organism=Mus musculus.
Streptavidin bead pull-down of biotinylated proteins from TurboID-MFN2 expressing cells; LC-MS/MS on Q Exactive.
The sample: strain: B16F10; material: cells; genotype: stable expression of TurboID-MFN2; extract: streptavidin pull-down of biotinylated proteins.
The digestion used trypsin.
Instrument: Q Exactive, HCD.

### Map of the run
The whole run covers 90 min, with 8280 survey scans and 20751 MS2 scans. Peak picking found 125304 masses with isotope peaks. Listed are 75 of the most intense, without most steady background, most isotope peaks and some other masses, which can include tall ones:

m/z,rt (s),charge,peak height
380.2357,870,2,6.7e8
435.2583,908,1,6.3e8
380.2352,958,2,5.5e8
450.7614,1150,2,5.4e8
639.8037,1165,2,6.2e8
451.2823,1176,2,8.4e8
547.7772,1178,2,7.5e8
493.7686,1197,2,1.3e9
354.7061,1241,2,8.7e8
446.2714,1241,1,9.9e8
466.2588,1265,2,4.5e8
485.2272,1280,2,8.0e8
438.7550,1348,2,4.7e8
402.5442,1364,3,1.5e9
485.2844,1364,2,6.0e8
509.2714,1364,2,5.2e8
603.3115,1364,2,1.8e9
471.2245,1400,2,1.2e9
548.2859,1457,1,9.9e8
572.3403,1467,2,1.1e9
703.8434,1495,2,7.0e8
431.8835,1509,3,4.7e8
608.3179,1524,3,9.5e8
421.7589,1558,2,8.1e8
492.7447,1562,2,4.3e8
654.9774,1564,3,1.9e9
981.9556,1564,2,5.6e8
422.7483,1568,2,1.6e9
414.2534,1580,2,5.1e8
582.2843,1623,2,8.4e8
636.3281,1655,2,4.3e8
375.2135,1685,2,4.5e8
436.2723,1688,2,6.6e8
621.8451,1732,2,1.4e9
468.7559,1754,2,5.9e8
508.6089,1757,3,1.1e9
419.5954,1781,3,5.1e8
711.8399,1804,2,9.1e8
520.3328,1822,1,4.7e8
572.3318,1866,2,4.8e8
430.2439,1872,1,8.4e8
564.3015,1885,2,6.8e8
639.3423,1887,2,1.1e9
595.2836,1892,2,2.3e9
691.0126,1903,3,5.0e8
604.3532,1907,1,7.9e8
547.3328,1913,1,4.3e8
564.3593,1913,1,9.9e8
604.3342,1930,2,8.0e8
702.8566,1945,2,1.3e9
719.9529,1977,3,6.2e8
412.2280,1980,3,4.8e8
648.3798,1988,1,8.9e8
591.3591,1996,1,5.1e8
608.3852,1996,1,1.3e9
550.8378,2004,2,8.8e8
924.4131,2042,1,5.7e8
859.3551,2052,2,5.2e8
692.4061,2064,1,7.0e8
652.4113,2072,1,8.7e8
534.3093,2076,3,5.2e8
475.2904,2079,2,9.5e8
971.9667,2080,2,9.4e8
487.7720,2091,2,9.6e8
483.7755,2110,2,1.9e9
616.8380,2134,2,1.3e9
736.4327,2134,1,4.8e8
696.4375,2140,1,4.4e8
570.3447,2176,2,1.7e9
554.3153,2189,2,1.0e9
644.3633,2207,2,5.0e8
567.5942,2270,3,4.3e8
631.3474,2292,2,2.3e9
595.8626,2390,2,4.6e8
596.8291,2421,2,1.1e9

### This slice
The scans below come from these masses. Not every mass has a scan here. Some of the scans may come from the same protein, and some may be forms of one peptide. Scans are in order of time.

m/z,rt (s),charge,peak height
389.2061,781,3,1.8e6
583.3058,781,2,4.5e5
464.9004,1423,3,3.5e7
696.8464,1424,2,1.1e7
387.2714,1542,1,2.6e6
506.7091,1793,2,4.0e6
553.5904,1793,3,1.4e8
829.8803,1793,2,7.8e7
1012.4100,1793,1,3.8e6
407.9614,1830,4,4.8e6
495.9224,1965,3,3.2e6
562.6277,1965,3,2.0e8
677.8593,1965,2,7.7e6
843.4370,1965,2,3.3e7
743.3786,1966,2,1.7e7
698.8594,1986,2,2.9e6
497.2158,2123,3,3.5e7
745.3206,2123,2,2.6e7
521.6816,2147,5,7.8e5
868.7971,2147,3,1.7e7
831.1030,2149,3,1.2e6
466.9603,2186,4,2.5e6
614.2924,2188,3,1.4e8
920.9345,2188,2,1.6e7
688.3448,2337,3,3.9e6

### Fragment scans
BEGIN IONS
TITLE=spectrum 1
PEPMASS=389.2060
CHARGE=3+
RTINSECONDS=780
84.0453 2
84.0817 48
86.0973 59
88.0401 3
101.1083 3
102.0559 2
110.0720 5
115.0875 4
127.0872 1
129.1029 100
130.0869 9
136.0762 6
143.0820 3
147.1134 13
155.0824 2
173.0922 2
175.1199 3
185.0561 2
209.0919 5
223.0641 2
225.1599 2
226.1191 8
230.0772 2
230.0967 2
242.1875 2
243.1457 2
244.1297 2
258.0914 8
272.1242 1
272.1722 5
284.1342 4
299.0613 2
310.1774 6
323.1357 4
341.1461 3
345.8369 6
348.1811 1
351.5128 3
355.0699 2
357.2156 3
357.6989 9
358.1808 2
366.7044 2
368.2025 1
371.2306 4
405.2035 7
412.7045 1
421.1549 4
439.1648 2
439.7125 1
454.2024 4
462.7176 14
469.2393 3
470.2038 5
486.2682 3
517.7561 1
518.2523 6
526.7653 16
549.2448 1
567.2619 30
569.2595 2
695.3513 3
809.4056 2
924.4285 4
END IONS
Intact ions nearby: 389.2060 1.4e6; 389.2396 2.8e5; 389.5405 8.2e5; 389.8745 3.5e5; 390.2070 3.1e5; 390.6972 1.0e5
Annotated peaks: y1 +K = 147.1134, y2 +Y = 310.1774, y3 +C[+57.0215] = 470.2038, y4 +P = 567.2619, y4²⁺ = 284.1342, y5 +K = 695.3513, y5²⁺ = 348.1811, y6 +N = 809.4056, y6²⁺ = 405.2035, y7 +D = 924.4285, y7²⁺ = 462.7176, y8²⁺ +K = 526.7653, y8³⁺ = 351.5128, b2 +LK = 242.1875, b3 +D = 357.2156, y1-H2O = 129.1029, y1-NH3 = 130.0869, y7-NH3²⁺ = 454.2024, y8-H2O²⁺ = 517.7561, y8-NH3²⁺ = 518.2523, b2-NH3 = 225.1599, internal DN = 230.0772, internal PC[+57.0215]-CO = 230.0967, internal NK = 243.1457, internal KD = 244.1297, internal PC[+57.0215] = 258.0914, internal PC[+57.0215]Y = 421.1549, internal KDNK = 486.2682, immonium K-NH3 = 84.0817, immonium L/I = 86.0973, immonium D = 88.0401, immonium K = 101.1083, immonium Y = 136.0762
Sequence: LKDNKPC[+57.0215]YK, probability 99%

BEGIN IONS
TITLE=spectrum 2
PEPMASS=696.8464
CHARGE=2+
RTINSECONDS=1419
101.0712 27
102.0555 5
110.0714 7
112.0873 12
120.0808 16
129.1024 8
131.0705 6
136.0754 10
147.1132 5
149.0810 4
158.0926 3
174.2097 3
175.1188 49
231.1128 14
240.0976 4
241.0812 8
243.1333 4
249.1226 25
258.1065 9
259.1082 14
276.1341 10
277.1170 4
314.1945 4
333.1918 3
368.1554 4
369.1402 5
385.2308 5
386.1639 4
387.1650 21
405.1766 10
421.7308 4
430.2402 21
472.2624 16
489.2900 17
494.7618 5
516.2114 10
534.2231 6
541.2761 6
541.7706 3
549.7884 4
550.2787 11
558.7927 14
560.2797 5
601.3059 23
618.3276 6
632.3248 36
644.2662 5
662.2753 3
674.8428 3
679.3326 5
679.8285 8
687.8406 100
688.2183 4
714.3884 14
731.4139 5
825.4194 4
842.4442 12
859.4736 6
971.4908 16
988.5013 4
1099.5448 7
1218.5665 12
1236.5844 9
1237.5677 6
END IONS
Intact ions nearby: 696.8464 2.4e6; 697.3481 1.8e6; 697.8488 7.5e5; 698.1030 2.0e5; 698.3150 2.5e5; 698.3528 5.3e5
Annotated peaks: y1 +R = 175.1188, y4 +SAR = 489.2900, y5 +E = 618.3276, y6 +L = 731.4139, y7 +Q = 859.4736, y7²⁺ = 430.2402, y8 +E = 988.5013, y8²⁺ = 494.7618, y9²⁺ +Q = 558.7927, y10²⁺ +F = 632.3248, b2 +EF = 277.1170, b3 +Q = 405.1766, b4 +E = 534.2231, b5 +Q = 662.2753, b10 = 1218.5665, y1-NH3 = 158.0926, y2-NH3 = 314.1945, y3-NH3 = 385.2308, y4-NH3 = 472.2624, y5-NH3 = 601.3059, y6-NH3 = 714.3884, y7-NH3 = 842.4442, y7-NH3²⁺ = 421.7308, y8-NH3 = 971.4908, y9-NH3 = 1099.5448, y9-H2O²⁺ = 549.7884, y9-NH3²⁺ = 550.2787, b2-H2O = 259.1082, b3-H2O = 387.1650, b4-H2O = 516.2114, b5-H2O = 644.2662, a1 = 102.0555, a2 = 249.1226, prec-H2O²⁺ = 687.8406, internal QE-H2O = 240.0976, internal LE = 243.1333, internal QE = 258.1065, internal FQ = 276.1341, internal QEQ-H2O = 368.1554, internal QEQ = 386.1639, immonium Q = 101.0712, immonium R-NH3 = 112.0873, immonium F = 120.0808
Sequence: EFQEQLESARR, probability 99%

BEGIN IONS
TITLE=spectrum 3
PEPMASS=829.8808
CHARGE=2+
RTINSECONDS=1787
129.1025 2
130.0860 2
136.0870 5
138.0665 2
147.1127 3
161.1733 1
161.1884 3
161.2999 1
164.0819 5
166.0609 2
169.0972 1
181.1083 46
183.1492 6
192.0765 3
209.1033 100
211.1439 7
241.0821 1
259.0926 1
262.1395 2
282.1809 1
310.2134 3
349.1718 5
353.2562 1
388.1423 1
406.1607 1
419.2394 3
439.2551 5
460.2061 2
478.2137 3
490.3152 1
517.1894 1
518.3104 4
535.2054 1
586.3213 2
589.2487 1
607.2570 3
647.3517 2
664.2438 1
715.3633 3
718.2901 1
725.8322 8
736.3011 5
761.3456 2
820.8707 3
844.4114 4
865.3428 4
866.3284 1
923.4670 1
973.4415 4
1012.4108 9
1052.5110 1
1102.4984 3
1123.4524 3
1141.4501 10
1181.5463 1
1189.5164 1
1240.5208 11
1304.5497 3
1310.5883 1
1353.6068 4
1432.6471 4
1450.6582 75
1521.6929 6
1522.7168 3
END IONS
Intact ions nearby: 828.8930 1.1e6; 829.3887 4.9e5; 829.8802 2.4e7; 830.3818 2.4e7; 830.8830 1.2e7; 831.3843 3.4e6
Annotated peaks: y1 +K = 147.1127, y2 +D = 262.1395, y3 +S = 349.1718, y4 +E = 478.2137, y5 +E = 607.2570, y6 +E = 736.3011, y7 +E = 865.3428, y8 +F = 1012.4108, y9 +E = 1141.4501, y10 +V = 1240.5208, y11 +L = 1353.6068, y12 +P = 1450.6582, y12²⁺ = 725.8322, y13 +A = 1521.6929, y13²⁺ = 761.3456, b2 +HA = 209.1033, b4 +PL = 419.2394, b5 +V = 518.3104, b6 +E = 647.3517, b8 +FE = 923.4670, b9 +E = 1052.5110, b10 +E = 1181.5463, b11 +E = 1310.5883, y1-H2O = 129.1025, y1-NH3 = 130.0860, y4-H2O = 460.2061, y5-H2O = 589.2487, y6-H2O = 718.2901, y9-H2O = 1123.4524, y12-H2O = 1432.6471, a2 = 181.1083, a5 = 490.3152, prec-H2O²⁺ = 820.8707, internal AP = 169.0972, internal PL-CO = 183.1492, internal PL = 211.1439, internal EE-H2O = 241.0821, internal EE = 259.0926, internal APL = 282.1809, internal PLV = 310.2134, internal EFE = 406.1607, internal PLVE = 439.2551, internal EFEE = 535.2054, internal PLVEF = 586.3213, internal PLVEFE = 715.3633
Sequence: HAPLVEFEEEESDK, probability 99%

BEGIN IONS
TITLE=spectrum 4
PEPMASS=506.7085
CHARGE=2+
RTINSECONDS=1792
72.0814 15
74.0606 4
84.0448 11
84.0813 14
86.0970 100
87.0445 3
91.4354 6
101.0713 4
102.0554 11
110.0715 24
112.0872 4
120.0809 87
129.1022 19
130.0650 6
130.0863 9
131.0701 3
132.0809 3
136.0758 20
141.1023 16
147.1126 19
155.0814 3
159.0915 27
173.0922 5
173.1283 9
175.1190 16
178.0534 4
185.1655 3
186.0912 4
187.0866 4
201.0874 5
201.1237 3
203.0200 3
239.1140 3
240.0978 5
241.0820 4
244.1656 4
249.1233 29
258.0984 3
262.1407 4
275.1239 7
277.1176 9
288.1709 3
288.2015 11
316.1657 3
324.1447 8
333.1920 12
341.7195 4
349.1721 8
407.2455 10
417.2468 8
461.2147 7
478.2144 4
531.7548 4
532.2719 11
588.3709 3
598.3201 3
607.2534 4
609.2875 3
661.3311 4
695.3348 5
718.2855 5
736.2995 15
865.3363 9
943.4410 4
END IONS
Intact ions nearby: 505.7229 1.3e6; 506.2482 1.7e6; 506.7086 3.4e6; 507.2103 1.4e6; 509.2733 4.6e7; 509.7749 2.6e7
Against scan 3, the neutral mass is about 646.34 Da lighter. The two peak together, so the shorter may have broken off the longer in the ion source. The peaks in common include that scan's y1, y2, y3, y4, y5, y6 and y7. Shifted by that mass: that scan's b8 to 277.1176 (b2 here).
Annotated peaks: y1 +K = 147.1126, y2 +D = 262.1407, y3 +S = 349.1721, y4 +E = 478.2144, y5 +E = 607.2534, y6 +E = 736.2995, y7 +E = 865.3363, b2 +FE = 277.1176, y1-H2O = 129.1022, y1-NH3 = 130.0863, y6-H2O = 718.2855, a2 = 249.1233, immonium E-H2O = 84.0448, immonium K-NH3 = 84.0813, immonium E = 102.0554, immonium F = 120.0809
Sequence: FEEEESDK, probability 99%

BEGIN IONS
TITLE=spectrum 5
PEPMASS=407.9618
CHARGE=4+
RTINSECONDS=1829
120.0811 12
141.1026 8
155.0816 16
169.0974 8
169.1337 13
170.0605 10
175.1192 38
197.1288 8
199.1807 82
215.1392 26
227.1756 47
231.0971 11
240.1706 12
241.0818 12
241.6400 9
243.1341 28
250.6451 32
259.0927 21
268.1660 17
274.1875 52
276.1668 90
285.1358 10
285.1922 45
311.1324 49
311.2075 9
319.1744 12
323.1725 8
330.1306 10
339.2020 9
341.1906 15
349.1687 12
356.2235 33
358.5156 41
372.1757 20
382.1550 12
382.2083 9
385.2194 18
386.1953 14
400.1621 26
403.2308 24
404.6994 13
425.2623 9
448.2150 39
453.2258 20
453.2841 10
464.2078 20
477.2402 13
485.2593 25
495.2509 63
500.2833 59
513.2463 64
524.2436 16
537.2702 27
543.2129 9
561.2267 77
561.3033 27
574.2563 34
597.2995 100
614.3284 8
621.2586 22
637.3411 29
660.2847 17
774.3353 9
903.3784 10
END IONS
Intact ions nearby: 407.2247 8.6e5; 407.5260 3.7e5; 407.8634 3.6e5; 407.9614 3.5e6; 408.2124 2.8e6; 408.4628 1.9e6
Annotated peaks: no assignments
Sequence: unknown

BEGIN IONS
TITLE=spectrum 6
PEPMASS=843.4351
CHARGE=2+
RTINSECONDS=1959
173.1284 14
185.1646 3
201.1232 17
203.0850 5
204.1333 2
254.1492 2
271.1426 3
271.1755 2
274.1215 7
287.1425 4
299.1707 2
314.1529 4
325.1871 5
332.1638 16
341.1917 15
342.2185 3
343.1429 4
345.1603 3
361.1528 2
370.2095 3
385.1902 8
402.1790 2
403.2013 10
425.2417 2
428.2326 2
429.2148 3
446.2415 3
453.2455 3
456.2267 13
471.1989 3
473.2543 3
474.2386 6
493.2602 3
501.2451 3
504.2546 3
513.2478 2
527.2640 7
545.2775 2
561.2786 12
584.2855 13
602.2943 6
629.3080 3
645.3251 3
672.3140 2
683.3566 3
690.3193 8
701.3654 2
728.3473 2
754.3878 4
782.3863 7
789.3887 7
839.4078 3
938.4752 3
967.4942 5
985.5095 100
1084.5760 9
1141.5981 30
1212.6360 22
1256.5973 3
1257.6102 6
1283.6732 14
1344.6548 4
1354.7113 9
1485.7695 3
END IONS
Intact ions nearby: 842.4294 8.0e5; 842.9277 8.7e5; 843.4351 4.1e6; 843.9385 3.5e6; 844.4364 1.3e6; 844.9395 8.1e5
Annotated peaks: y2 +GK = 204.1333, y3 +H = 341.1917, y4 +Y = 504.2546, y5 +G = 561.2786, y6 +E = 690.3193, y7 +V = 789.3887, y9 +PV = 985.5095, y9²⁺ = 493.2602, y10 +V = 1084.5760, y11 +G = 1141.5981, y12 +A = 1212.6360, y13 +A = 1283.6732, y14 +A = 1354.7113, b2 +SI = 201.1232, b3 +M = 332.1638, b4 +A = 403.2013, b5 +A = 474.2386, b6 +A = 545.2775, b7 +G = 602.2943, b8 +V = 701.3654, y6-H2O = 672.3140, y9-H2O = 967.4942, b3-H2O = 314.1529, b4-H2O = 385.1902, b5-H2O = 456.2267, b6-H2O = 527.2640, b7-H2O = 584.2855, b8-H2O = 683.3566, a2 = 173.1284, a5 = 446.2415, internal MA = 203.0850, internal GVP = 254.1492, internal MAA = 274.1215, internal AAGV = 299.1707, internal AGVP = 325.1871, internal MAAA = 345.1603, internal PVVE = 425.2417, internal PVVEGY = 645.3251
Sequence: SIMAAAGVPVVEGYHGK, probability 99%

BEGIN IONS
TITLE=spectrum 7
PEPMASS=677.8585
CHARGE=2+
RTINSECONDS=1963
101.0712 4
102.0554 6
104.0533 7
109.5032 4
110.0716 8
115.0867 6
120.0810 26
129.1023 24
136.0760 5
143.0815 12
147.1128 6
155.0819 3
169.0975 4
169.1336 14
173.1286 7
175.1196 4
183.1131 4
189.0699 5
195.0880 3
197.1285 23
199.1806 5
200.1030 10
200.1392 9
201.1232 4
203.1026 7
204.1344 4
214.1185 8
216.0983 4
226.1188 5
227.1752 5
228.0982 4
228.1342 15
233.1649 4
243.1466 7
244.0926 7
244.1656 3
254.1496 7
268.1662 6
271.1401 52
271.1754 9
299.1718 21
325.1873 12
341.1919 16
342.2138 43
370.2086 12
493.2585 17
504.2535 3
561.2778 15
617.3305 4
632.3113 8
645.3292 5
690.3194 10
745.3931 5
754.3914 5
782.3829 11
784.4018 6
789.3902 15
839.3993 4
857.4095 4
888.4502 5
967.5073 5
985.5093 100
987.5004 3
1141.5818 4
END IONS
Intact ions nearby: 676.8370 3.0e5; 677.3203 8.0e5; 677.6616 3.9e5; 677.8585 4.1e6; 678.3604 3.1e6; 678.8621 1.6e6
Against scan 6, the neutral mass is about 331.15 Da lighter. The two peak together, so the shorter may have broken off the longer in the ion source. Recurring here: scan 6's y2, y3, y4, y5, y6, y7, y9 and y9²⁺. Moved by the same mass: that scan's b5 to 143.0815 (b2 here), b6 to 214.1185 (b3 here), b7 to 271.1401 (b4 here), b8 to 370.2086 (b5 here).
Annotated peaks: y1 +K = 147.1128, y2 +G = 204.1344, y3 +H = 341.1919, y4 +Y = 504.2535, y5 +G = 561.2778, y6 +E = 690.3194, y7 +V = 789.3902, y8 +V = 888.4502, y9 +P = 985.5093, y9²⁺ = 493.2585, b2 +AA = 143.0815, b3 +A = 214.1185, b4 +G = 271.1401, b5 +V = 370.2086, y1-H2O = 129.1023, y9-H2O = 967.5073, a2 = 115.0867, a4 = 243.1466, a5 = 342.2138, internal VP-CO = 169.1336, internal HG = 195.0880, internal VP = 197.1285, internal AAG = 200.1030, internal AGV = 228.1342, internal GVP = 254.1496, internal AAGV = 299.1718, internal AGVP = 325.1873, immonium E = 102.0554, immonium H = 110.0716, immonium Y = 136.0760
Sequence: AAAGVPVVEGYHGK, probability 99%

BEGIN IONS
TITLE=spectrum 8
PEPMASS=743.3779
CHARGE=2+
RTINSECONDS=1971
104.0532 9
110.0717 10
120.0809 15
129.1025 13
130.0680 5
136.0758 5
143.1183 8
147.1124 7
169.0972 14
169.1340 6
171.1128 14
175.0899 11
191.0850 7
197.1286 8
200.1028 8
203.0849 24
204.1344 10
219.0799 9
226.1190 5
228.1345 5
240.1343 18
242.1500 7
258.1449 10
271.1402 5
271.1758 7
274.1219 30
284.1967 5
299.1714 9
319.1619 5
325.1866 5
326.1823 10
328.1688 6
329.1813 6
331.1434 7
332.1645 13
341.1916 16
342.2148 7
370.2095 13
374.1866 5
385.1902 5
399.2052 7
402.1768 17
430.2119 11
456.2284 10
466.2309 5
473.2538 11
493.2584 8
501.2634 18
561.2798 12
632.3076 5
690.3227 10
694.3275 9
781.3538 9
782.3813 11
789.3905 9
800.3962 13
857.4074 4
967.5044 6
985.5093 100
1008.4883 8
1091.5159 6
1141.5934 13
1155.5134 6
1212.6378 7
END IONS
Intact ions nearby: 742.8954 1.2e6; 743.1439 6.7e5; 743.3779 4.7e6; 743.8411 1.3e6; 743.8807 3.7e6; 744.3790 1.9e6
Relative to scan 7, the neutral mass is about 131.04 Da heavier. The two peak together, so the shorter may have broken off the longer in the ion source. The peaks in common include scan 7's y1, y2, y3, y5, y6, y7, y9 and y9²⁺. Moved by the same mass: that scan's b2 to 274.1219 (b3 here), b4 to 402.1768 (b5 here).
Annotated peaks: y1 +K = 147.1124, y2 +G = 204.1344, y3 +H = 341.1916, y5 +GY = 561.2798, y6 +E = 690.3227, y7 +V = 789.3905, y9 +PV = 985.5093, y9²⁺ = 493.2584, y11 +GV = 1141.5934, y12 +A = 1212.6378, b2 +MA = 203.0849, b3 +A = 274.1219, b5 +AG = 402.1768, y1-H2O = 129.1025, y9-H2O = 967.5044, a2 = 175.0899, a5 = 374.1866, internal VP-CO = 169.1340, internal VP = 197.1286, internal AAG = 200.1028, internal AGV = 228.1345, internal AAAG = 271.1402, internal AAGV = 299.1714, internal AGVP = 325.1866, immonium M = 104.0532, immonium H = 110.0717, immonium Y = 136.0758
Sequence: MAAAGVPVVEGYHGK, probability 99%

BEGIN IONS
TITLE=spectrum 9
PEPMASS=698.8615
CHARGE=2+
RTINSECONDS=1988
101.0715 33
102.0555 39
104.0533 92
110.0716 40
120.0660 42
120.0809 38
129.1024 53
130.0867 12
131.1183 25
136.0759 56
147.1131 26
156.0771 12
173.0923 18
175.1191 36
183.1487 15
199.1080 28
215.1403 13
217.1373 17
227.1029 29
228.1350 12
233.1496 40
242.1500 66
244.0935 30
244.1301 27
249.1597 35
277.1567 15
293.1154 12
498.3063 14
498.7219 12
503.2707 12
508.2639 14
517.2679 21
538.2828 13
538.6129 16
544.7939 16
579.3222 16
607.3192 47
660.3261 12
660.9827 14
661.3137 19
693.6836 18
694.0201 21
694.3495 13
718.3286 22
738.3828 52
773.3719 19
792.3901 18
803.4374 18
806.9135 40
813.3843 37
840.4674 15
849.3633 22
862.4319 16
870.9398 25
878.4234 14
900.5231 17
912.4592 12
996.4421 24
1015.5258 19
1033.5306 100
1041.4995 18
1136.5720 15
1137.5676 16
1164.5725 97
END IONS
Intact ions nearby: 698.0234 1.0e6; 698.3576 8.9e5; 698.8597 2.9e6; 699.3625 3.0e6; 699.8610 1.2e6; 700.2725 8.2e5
Annotated peaks: y1 +T = 120.0660, y2 +I = 233.1496, b2 +LQ = 242.1500, b5 +VEH = 607.3192, b7 +PV = 803.4374, b9 +TE = 1033.5306, b9²⁺ = 517.2679, b10 +M = 1164.5725, y1-H2O = 102.0555, y2-H2O = 215.1403, y10-H2O = 1137.5676, b9-H2O = 1015.5258, b9-H2O²⁺ = 508.2639, a5 = 579.3222, a10 = 1136.5720, immonium Q = 101.0715, immonium M = 104.0533, immonium H = 110.0716
Sequence: LQVEHPVTEMIT, probability 99%

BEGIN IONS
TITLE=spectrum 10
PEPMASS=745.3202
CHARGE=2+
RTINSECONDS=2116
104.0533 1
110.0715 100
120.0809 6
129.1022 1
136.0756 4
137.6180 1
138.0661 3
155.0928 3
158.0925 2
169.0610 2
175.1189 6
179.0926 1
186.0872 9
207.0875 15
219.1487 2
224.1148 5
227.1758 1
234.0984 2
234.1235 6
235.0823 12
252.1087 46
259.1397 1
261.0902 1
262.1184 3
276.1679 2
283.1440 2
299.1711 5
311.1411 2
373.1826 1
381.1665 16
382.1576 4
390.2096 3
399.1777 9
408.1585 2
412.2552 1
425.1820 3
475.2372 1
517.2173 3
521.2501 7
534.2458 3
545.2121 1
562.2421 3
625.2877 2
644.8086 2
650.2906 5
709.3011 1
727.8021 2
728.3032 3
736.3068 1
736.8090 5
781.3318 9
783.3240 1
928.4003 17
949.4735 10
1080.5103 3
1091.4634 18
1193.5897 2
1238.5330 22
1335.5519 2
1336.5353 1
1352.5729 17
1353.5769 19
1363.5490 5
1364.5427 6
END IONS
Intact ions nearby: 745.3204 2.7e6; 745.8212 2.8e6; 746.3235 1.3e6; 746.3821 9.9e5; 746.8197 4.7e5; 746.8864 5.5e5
Annotated peaks: y1 +R = 175.1189, y2 +T = 276.1679, y3 +N = 390.2096, y4 +M = 521.2501, y5 +E = 650.2906, y6 +M = 781.3318, y7 +F = 928.4003, y8 +Y = 1091.4634, y9 +F = 1238.5330, y10 +N = 1352.5729, b2 +HN = 252.1087, b3 +F = 399.1777, b4 +Y = 562.2421, y1-NH3 = 158.0925, y2-NH3 = 259.1397, y3-NH3 = 373.1826, y10-NH3 = 1335.5519, b2-H2O = 234.0984, b2-NH3 = 235.0823, b3-H2O = 381.1665, b4-NH3 = 545.2121, a2 = 224.1148, a4 = 534.2458, prec-NH3²⁺ = 736.8090, internal NF-CO = 234.1235, internal ME = 261.0902, internal NF = 262.1184, internal FY-CO = 283.1440, internal FY = 311.1411, internal FME = 408.1585, internal NFY = 425.1820, immonium M = 104.0533, immonium H = 110.0715, immonium F = 120.0809, immonium Y = 136.0756, y10 isotope = 1353.5769
Sequence: HNFYFMEMNTR, probability 99%

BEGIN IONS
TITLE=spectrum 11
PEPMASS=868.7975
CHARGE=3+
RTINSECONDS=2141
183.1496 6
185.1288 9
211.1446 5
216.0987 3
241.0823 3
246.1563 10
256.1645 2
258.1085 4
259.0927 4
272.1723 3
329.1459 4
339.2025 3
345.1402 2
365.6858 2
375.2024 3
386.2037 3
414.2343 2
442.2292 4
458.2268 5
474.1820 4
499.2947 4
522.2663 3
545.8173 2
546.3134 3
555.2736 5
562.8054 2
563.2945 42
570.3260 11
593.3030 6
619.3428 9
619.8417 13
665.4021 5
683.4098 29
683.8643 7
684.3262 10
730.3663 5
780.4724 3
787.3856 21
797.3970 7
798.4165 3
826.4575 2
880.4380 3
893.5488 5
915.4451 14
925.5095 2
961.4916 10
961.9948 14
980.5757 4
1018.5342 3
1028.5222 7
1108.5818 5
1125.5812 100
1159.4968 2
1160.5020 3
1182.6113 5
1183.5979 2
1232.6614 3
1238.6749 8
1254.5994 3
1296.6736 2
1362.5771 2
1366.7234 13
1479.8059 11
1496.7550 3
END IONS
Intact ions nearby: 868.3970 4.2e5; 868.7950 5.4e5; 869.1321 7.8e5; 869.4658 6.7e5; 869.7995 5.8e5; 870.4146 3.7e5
Annotated peaks: y2 +AR = 246.1563, y3 +E = 375.2024, y4 +F = 522.2663, y5 +A = 593.3030, y6 +H = 730.3663, y6²⁺ = 365.6858, y7 +G = 787.3856, y8 +Q = 915.4451, y8²⁺ = 458.2268, y9 +L = 1028.5222, y10 +P = 1125.5812, y10²⁺ = 563.2945, y11 +I = 1238.6749, y11²⁺ = 619.8417, y13 +EE = 1496.7550, y17²⁺ = 961.4916, b2 +IA = 185.1288, b3 +A = 256.1645, b5 +GE = 442.2292, b6 +K = 570.3260, b7 +I = 683.4098, b8 +P = 780.4724, b9 +L = 893.5488, b10 +S = 980.5757, b12²⁺ +QE = 619.3428, b13 +E = 1366.7234, b13²⁺ = 683.8643, b14 +I = 1479.8059, b7-H2O = 665.4021, b11-H2O²⁺ = 545.8173, b11-NH3²⁺ = 546.3134, a5 = 414.2343, internal IP-CO = 183.1496, internal IP = 211.1446, internal SQ = 216.0987, internal EE-H2O = 241.0823, internal QE = 258.1085, internal EE = 259.0927, internal AAGE = 329.1459, internal PLQ = 339.2025, internal SQE = 345.1402, internal AGEK = 386.2037, internal SQEE = 474.1820, y17²⁺ isotope = 961.9948
Sequence: IAAGEKIPLSQEEIPLQGHAFEAR, probability 99%

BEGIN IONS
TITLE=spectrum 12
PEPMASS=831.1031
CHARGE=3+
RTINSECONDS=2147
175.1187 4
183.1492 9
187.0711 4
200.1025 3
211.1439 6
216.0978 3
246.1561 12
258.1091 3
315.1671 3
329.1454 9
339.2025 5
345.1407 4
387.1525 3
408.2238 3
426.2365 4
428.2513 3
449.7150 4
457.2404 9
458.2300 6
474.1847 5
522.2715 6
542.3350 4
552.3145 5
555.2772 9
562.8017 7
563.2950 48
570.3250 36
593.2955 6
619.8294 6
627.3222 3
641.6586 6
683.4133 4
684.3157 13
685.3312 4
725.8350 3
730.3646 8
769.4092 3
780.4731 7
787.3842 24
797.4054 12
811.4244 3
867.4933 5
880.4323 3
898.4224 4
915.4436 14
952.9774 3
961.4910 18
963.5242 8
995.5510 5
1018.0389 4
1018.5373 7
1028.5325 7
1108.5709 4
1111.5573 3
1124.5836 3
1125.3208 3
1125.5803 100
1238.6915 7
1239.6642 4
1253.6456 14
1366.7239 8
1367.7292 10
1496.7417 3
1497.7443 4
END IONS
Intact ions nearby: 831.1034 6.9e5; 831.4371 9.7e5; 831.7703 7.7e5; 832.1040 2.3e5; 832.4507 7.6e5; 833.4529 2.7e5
Against scan 11, the neutral mass is about 113.08 Da lighter. The two peak together, so the shorter may have broken off the longer in the ion source. The peaks in common include scan 11's y8, y8²⁺, y9, y10, y10²⁺, y11²⁺, y13 and y17²⁺. Shifted by that mass, divided by the ion's charge: scan 11's b5 to 329.1454 (b4 here), b6 to 457.2404 (b5 here), b7 to 570.3250 (b6 here), b10 to 867.4933 (b9 here), b12²⁺ to 562.8017 (b11²⁺ here).
Annotated peaks: y1 +R = 175.1187, y2 +A = 246.1561, y4 +FE = 522.2715, y6 +HA = 730.3646, y7 +G = 787.3842, y8 +Q = 915.4436, y8²⁺ = 458.2300, y9 +L = 1028.5325, y10 +P = 1125.5803, y10²⁺ = 563.2950, y11²⁺ +I = 619.8294, y13 +EE = 1496.7417, y17²⁺ = 961.4910, y18²⁺ +I = 1018.0389, b3 +AAG = 200.1025, b4 +E = 329.1454, b5 +K = 457.2404, b6 +I = 570.3250, b9 +PLS = 867.4933, b10 +Q = 995.5510, b11 +E = 1124.5836, b11²⁺ = 562.8017, b12 +E = 1253.6456, b12²⁺ = 627.3222, b13 +I = 1366.7239, y8-NH3 = 898.4224, y8-NH3²⁺ = 449.7150, y17-NH3²⁺ = 952.9774, b6-H2O = 552.3145, internal IP-CO = 183.1492, internal GE = 187.0711, internal IP = 211.1439, internal SQ = 216.0978, internal QE = 258.1091, internal GEK = 315.1671, internal PLQ = 339.2025, internal SQE = 345.1407, internal QEE = 387.1525, internal PLSQ = 426.2365, internal GEKI = 428.2513, internal SQEE = 474.1847, internal PLSQE = 555.2772, internal PLSQEE = 684.3157, y18²⁺ isotope = 1018.5373, b13 isotope = 1367.7292, y13 isotope = 1497.7443
Sequence: AAGEKIPLSQEEIPLQGHAFEAR, probability 99%

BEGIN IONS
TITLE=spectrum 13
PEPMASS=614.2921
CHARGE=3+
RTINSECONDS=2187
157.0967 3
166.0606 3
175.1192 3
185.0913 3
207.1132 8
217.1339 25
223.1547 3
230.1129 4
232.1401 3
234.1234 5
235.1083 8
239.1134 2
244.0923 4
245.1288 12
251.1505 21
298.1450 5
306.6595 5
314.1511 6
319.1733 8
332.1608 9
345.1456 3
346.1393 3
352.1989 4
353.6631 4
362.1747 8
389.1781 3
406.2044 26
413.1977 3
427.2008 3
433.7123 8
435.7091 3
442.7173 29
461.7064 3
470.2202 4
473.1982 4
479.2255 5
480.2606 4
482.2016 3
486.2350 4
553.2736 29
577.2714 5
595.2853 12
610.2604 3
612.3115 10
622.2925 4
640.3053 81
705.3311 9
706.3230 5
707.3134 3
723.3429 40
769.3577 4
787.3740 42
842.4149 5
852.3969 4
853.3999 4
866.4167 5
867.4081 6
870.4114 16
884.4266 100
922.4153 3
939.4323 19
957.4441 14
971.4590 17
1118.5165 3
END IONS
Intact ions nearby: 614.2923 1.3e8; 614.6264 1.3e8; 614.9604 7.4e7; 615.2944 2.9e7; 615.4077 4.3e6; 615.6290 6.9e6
Annotated peaks: y1 +R = 175.1192, y2 +G = 232.1401, y3 +S = 319.1733, y4 +S = 406.2044, y5 +F = 553.2736, y6 +S = 640.3053, y7 +F = 787.3740, y8 +P = 884.4266, y8²⁺ = 442.7173, y9 +S = 971.4590, y9²⁺ = 486.2350, b2 +LH = 251.1505, b3 +T = 352.1989, b4 +Q = 480.2606, b5 +D = 595.2853, b5²⁺ = 298.1450, b6 +Q = 723.3429, b6²⁺ = 362.1747, b7 +F = 870.4114, b7²⁺ = 435.7091, b8 +S = 957.4441, b8²⁺ = 479.2255, y4-NH3 = 389.1781, y6-H2O = 622.2925, y7-H2O = 769.3577, y8-H2O = 866.4167, y8-NH3 = 867.4081, y8-H2O²⁺ = 433.7123, b5-H2O = 577.2714, b6-H2O = 705.3311, b6-NH3 = 706.3230, b6-NH3²⁺ = 353.6631, b7-H2O = 852.3969, b7-NH3²⁺ = 427.2008, b8-H2O = 939.4323, b8-H2O²⁺ = 470.2202, a2 = 223.1547, a7 = 842.4149, internal SP-CO = 157.0967, internal SP = 185.0913, internal FS-CO = 207.1132, internal PF-CO = 217.1339, internal TQ = 230.1129, internal FS = 235.1083, internal HT = 239.1134, internal QD = 244.0923, internal PF = 245.1288, internal FSP-H2O = 314.1511, internal FSP = 332.1608, internal TQDQ = 473.1982, internal HTQD = 482.2016, b7-H2O isotope = 853.3999
Sequence: LHTQDQFSPFSFSSGR, probability 99%

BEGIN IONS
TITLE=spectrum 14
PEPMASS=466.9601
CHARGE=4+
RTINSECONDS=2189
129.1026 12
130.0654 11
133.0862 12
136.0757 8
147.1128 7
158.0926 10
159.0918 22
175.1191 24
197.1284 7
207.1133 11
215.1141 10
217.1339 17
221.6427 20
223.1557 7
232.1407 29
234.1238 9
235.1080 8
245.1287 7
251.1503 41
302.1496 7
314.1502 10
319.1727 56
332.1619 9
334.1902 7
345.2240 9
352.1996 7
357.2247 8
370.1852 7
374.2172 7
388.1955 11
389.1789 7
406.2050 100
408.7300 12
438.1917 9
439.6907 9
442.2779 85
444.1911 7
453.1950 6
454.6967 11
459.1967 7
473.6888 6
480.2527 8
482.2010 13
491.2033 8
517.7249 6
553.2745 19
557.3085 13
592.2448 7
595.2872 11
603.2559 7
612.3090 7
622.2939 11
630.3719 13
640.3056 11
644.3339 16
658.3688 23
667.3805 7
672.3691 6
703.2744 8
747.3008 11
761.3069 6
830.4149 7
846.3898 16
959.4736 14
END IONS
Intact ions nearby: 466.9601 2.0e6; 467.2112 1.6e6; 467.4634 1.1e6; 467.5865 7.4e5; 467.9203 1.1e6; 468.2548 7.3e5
Against scan 13, the neutral mass is about 23.96 Da heavier. Recurring here: that scan's b3, b4, y1, y2, y3, y4, y5 and y6. Shifted by that mass, divided by the ion's charge: scan 13's b6 to 747.3008, b8²⁺ to 491.2033.
Annotated peaks: y1 +R = 175.1191, y2 +G = 232.1407, y3 +S = 319.1727, y4 +S = 406.2050, y5 +F = 553.2745, y6 +S = 640.3056, b2 +LH = 251.1503, b3 +T = 352.1996, b4 +Q = 480.2527, b6 +D[+23.9581]Q = 747.3008, b8²⁺ +FS = 491.2033, y1-NH3 = 158.0926, y2-NH3 = 215.1141, y3-NH3 = 302.1496, y4-H2O = 388.1955, y4-NH3 = 389.1789, y6-H2O = 622.2939, b3-H2O = 334.1902, b8-H2O²⁺ = 482.2010, a2 = 223.1557, internal FS-CO = 207.1133, internal PF-CO = 217.1339, internal FS = 235.1080, internal PF = 245.1287, internal FSP-H2O = 314.1502, internal FSP = 332.1619
Sequence: LHTQDQFSPFSFSSGR plus an aluminium ion in place of three protons (+23.958 Da), site not determined, probability 90%

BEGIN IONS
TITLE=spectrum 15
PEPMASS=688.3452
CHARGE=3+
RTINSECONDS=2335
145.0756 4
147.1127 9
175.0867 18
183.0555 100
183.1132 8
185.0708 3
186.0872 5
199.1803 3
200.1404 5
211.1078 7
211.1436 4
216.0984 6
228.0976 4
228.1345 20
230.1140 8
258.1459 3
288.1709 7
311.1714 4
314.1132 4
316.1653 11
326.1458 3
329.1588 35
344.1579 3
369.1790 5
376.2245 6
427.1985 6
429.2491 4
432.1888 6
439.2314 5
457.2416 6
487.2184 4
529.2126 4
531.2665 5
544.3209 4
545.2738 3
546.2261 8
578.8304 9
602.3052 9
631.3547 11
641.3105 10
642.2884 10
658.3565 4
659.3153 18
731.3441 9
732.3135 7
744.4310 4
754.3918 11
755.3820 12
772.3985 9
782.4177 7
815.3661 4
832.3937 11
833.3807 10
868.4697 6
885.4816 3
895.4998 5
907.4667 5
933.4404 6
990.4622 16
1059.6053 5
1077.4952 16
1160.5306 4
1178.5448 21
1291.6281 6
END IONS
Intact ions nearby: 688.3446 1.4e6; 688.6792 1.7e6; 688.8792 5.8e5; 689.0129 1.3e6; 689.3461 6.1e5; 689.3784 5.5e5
Annotated peaks: no assignments
Sequence: no peptide assigned

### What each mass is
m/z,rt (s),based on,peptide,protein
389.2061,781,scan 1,LKDNKPC[+57.0215]YK,Pes1
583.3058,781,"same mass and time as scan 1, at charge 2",LKDNKPC[+57.0215]YK,Pes1
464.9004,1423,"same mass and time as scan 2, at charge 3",EFQEQLESARR,Mccc1
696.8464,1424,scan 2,EFQEQLESARR,Mccc1
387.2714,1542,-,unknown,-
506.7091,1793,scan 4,FEEEESDK,Mccc1
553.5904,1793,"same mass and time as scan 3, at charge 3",HAPLVEFEEEESDK,Mccc1
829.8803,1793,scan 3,HAPLVEFEEEESDK,Mccc1
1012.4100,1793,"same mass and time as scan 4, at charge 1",FEEEESDK,Mccc1
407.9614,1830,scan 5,unknown,-
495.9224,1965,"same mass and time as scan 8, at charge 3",MAAAGVPVVEGYHGK,Mccc1
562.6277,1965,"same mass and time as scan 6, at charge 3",SIMAAAGVPVVEGYHGK,Mccc1
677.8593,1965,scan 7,AAAGVPVVEGYHGK,Mccc1
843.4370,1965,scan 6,SIMAAAGVPVVEGYHGK,Mccc1
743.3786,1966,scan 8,MAAAGVPVVEGYHGK,Mccc1
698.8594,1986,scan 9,LQVEHPVTEMIT,Mccc1
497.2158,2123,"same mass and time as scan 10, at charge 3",HNFYFMEMNTR,Mccc1
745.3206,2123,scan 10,HNFYFMEMNTR,Mccc1
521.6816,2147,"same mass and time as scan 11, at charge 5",IAAGEKIPLSQEEIPLQGHAFEAR,Mccc1
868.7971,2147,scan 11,IAAGEKIPLSQEEIPLQGHAFEAR,Mccc1
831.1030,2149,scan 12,AAGEKIPLSQEEIPLQGHAFEAR,Mccc1
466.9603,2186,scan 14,"LHTQDQFSPFSFSSGR, carrying an aluminium ion in place of three protons (+23.958 Da) at an undetermined site",Mccc1
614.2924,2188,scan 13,LHTQDQFSPFSFSSGR,Mccc1
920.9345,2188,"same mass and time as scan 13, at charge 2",LHTQDQFSPFSFSSGR,Mccc1
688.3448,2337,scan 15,unknown,-

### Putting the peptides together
- Scans 2, 3, 4, 6, 7, 8, 9, 10, 11, 12, 13 and 14: 11 peptides of Methylcrotonoyl-CoA carboxylase subunit alpha, mitochondrial (Mccc1, Q99MR8). These scans cover residues 164-180, 219-229, 325-347, 358-381, 524-539 and 704-717 of its 717 residues.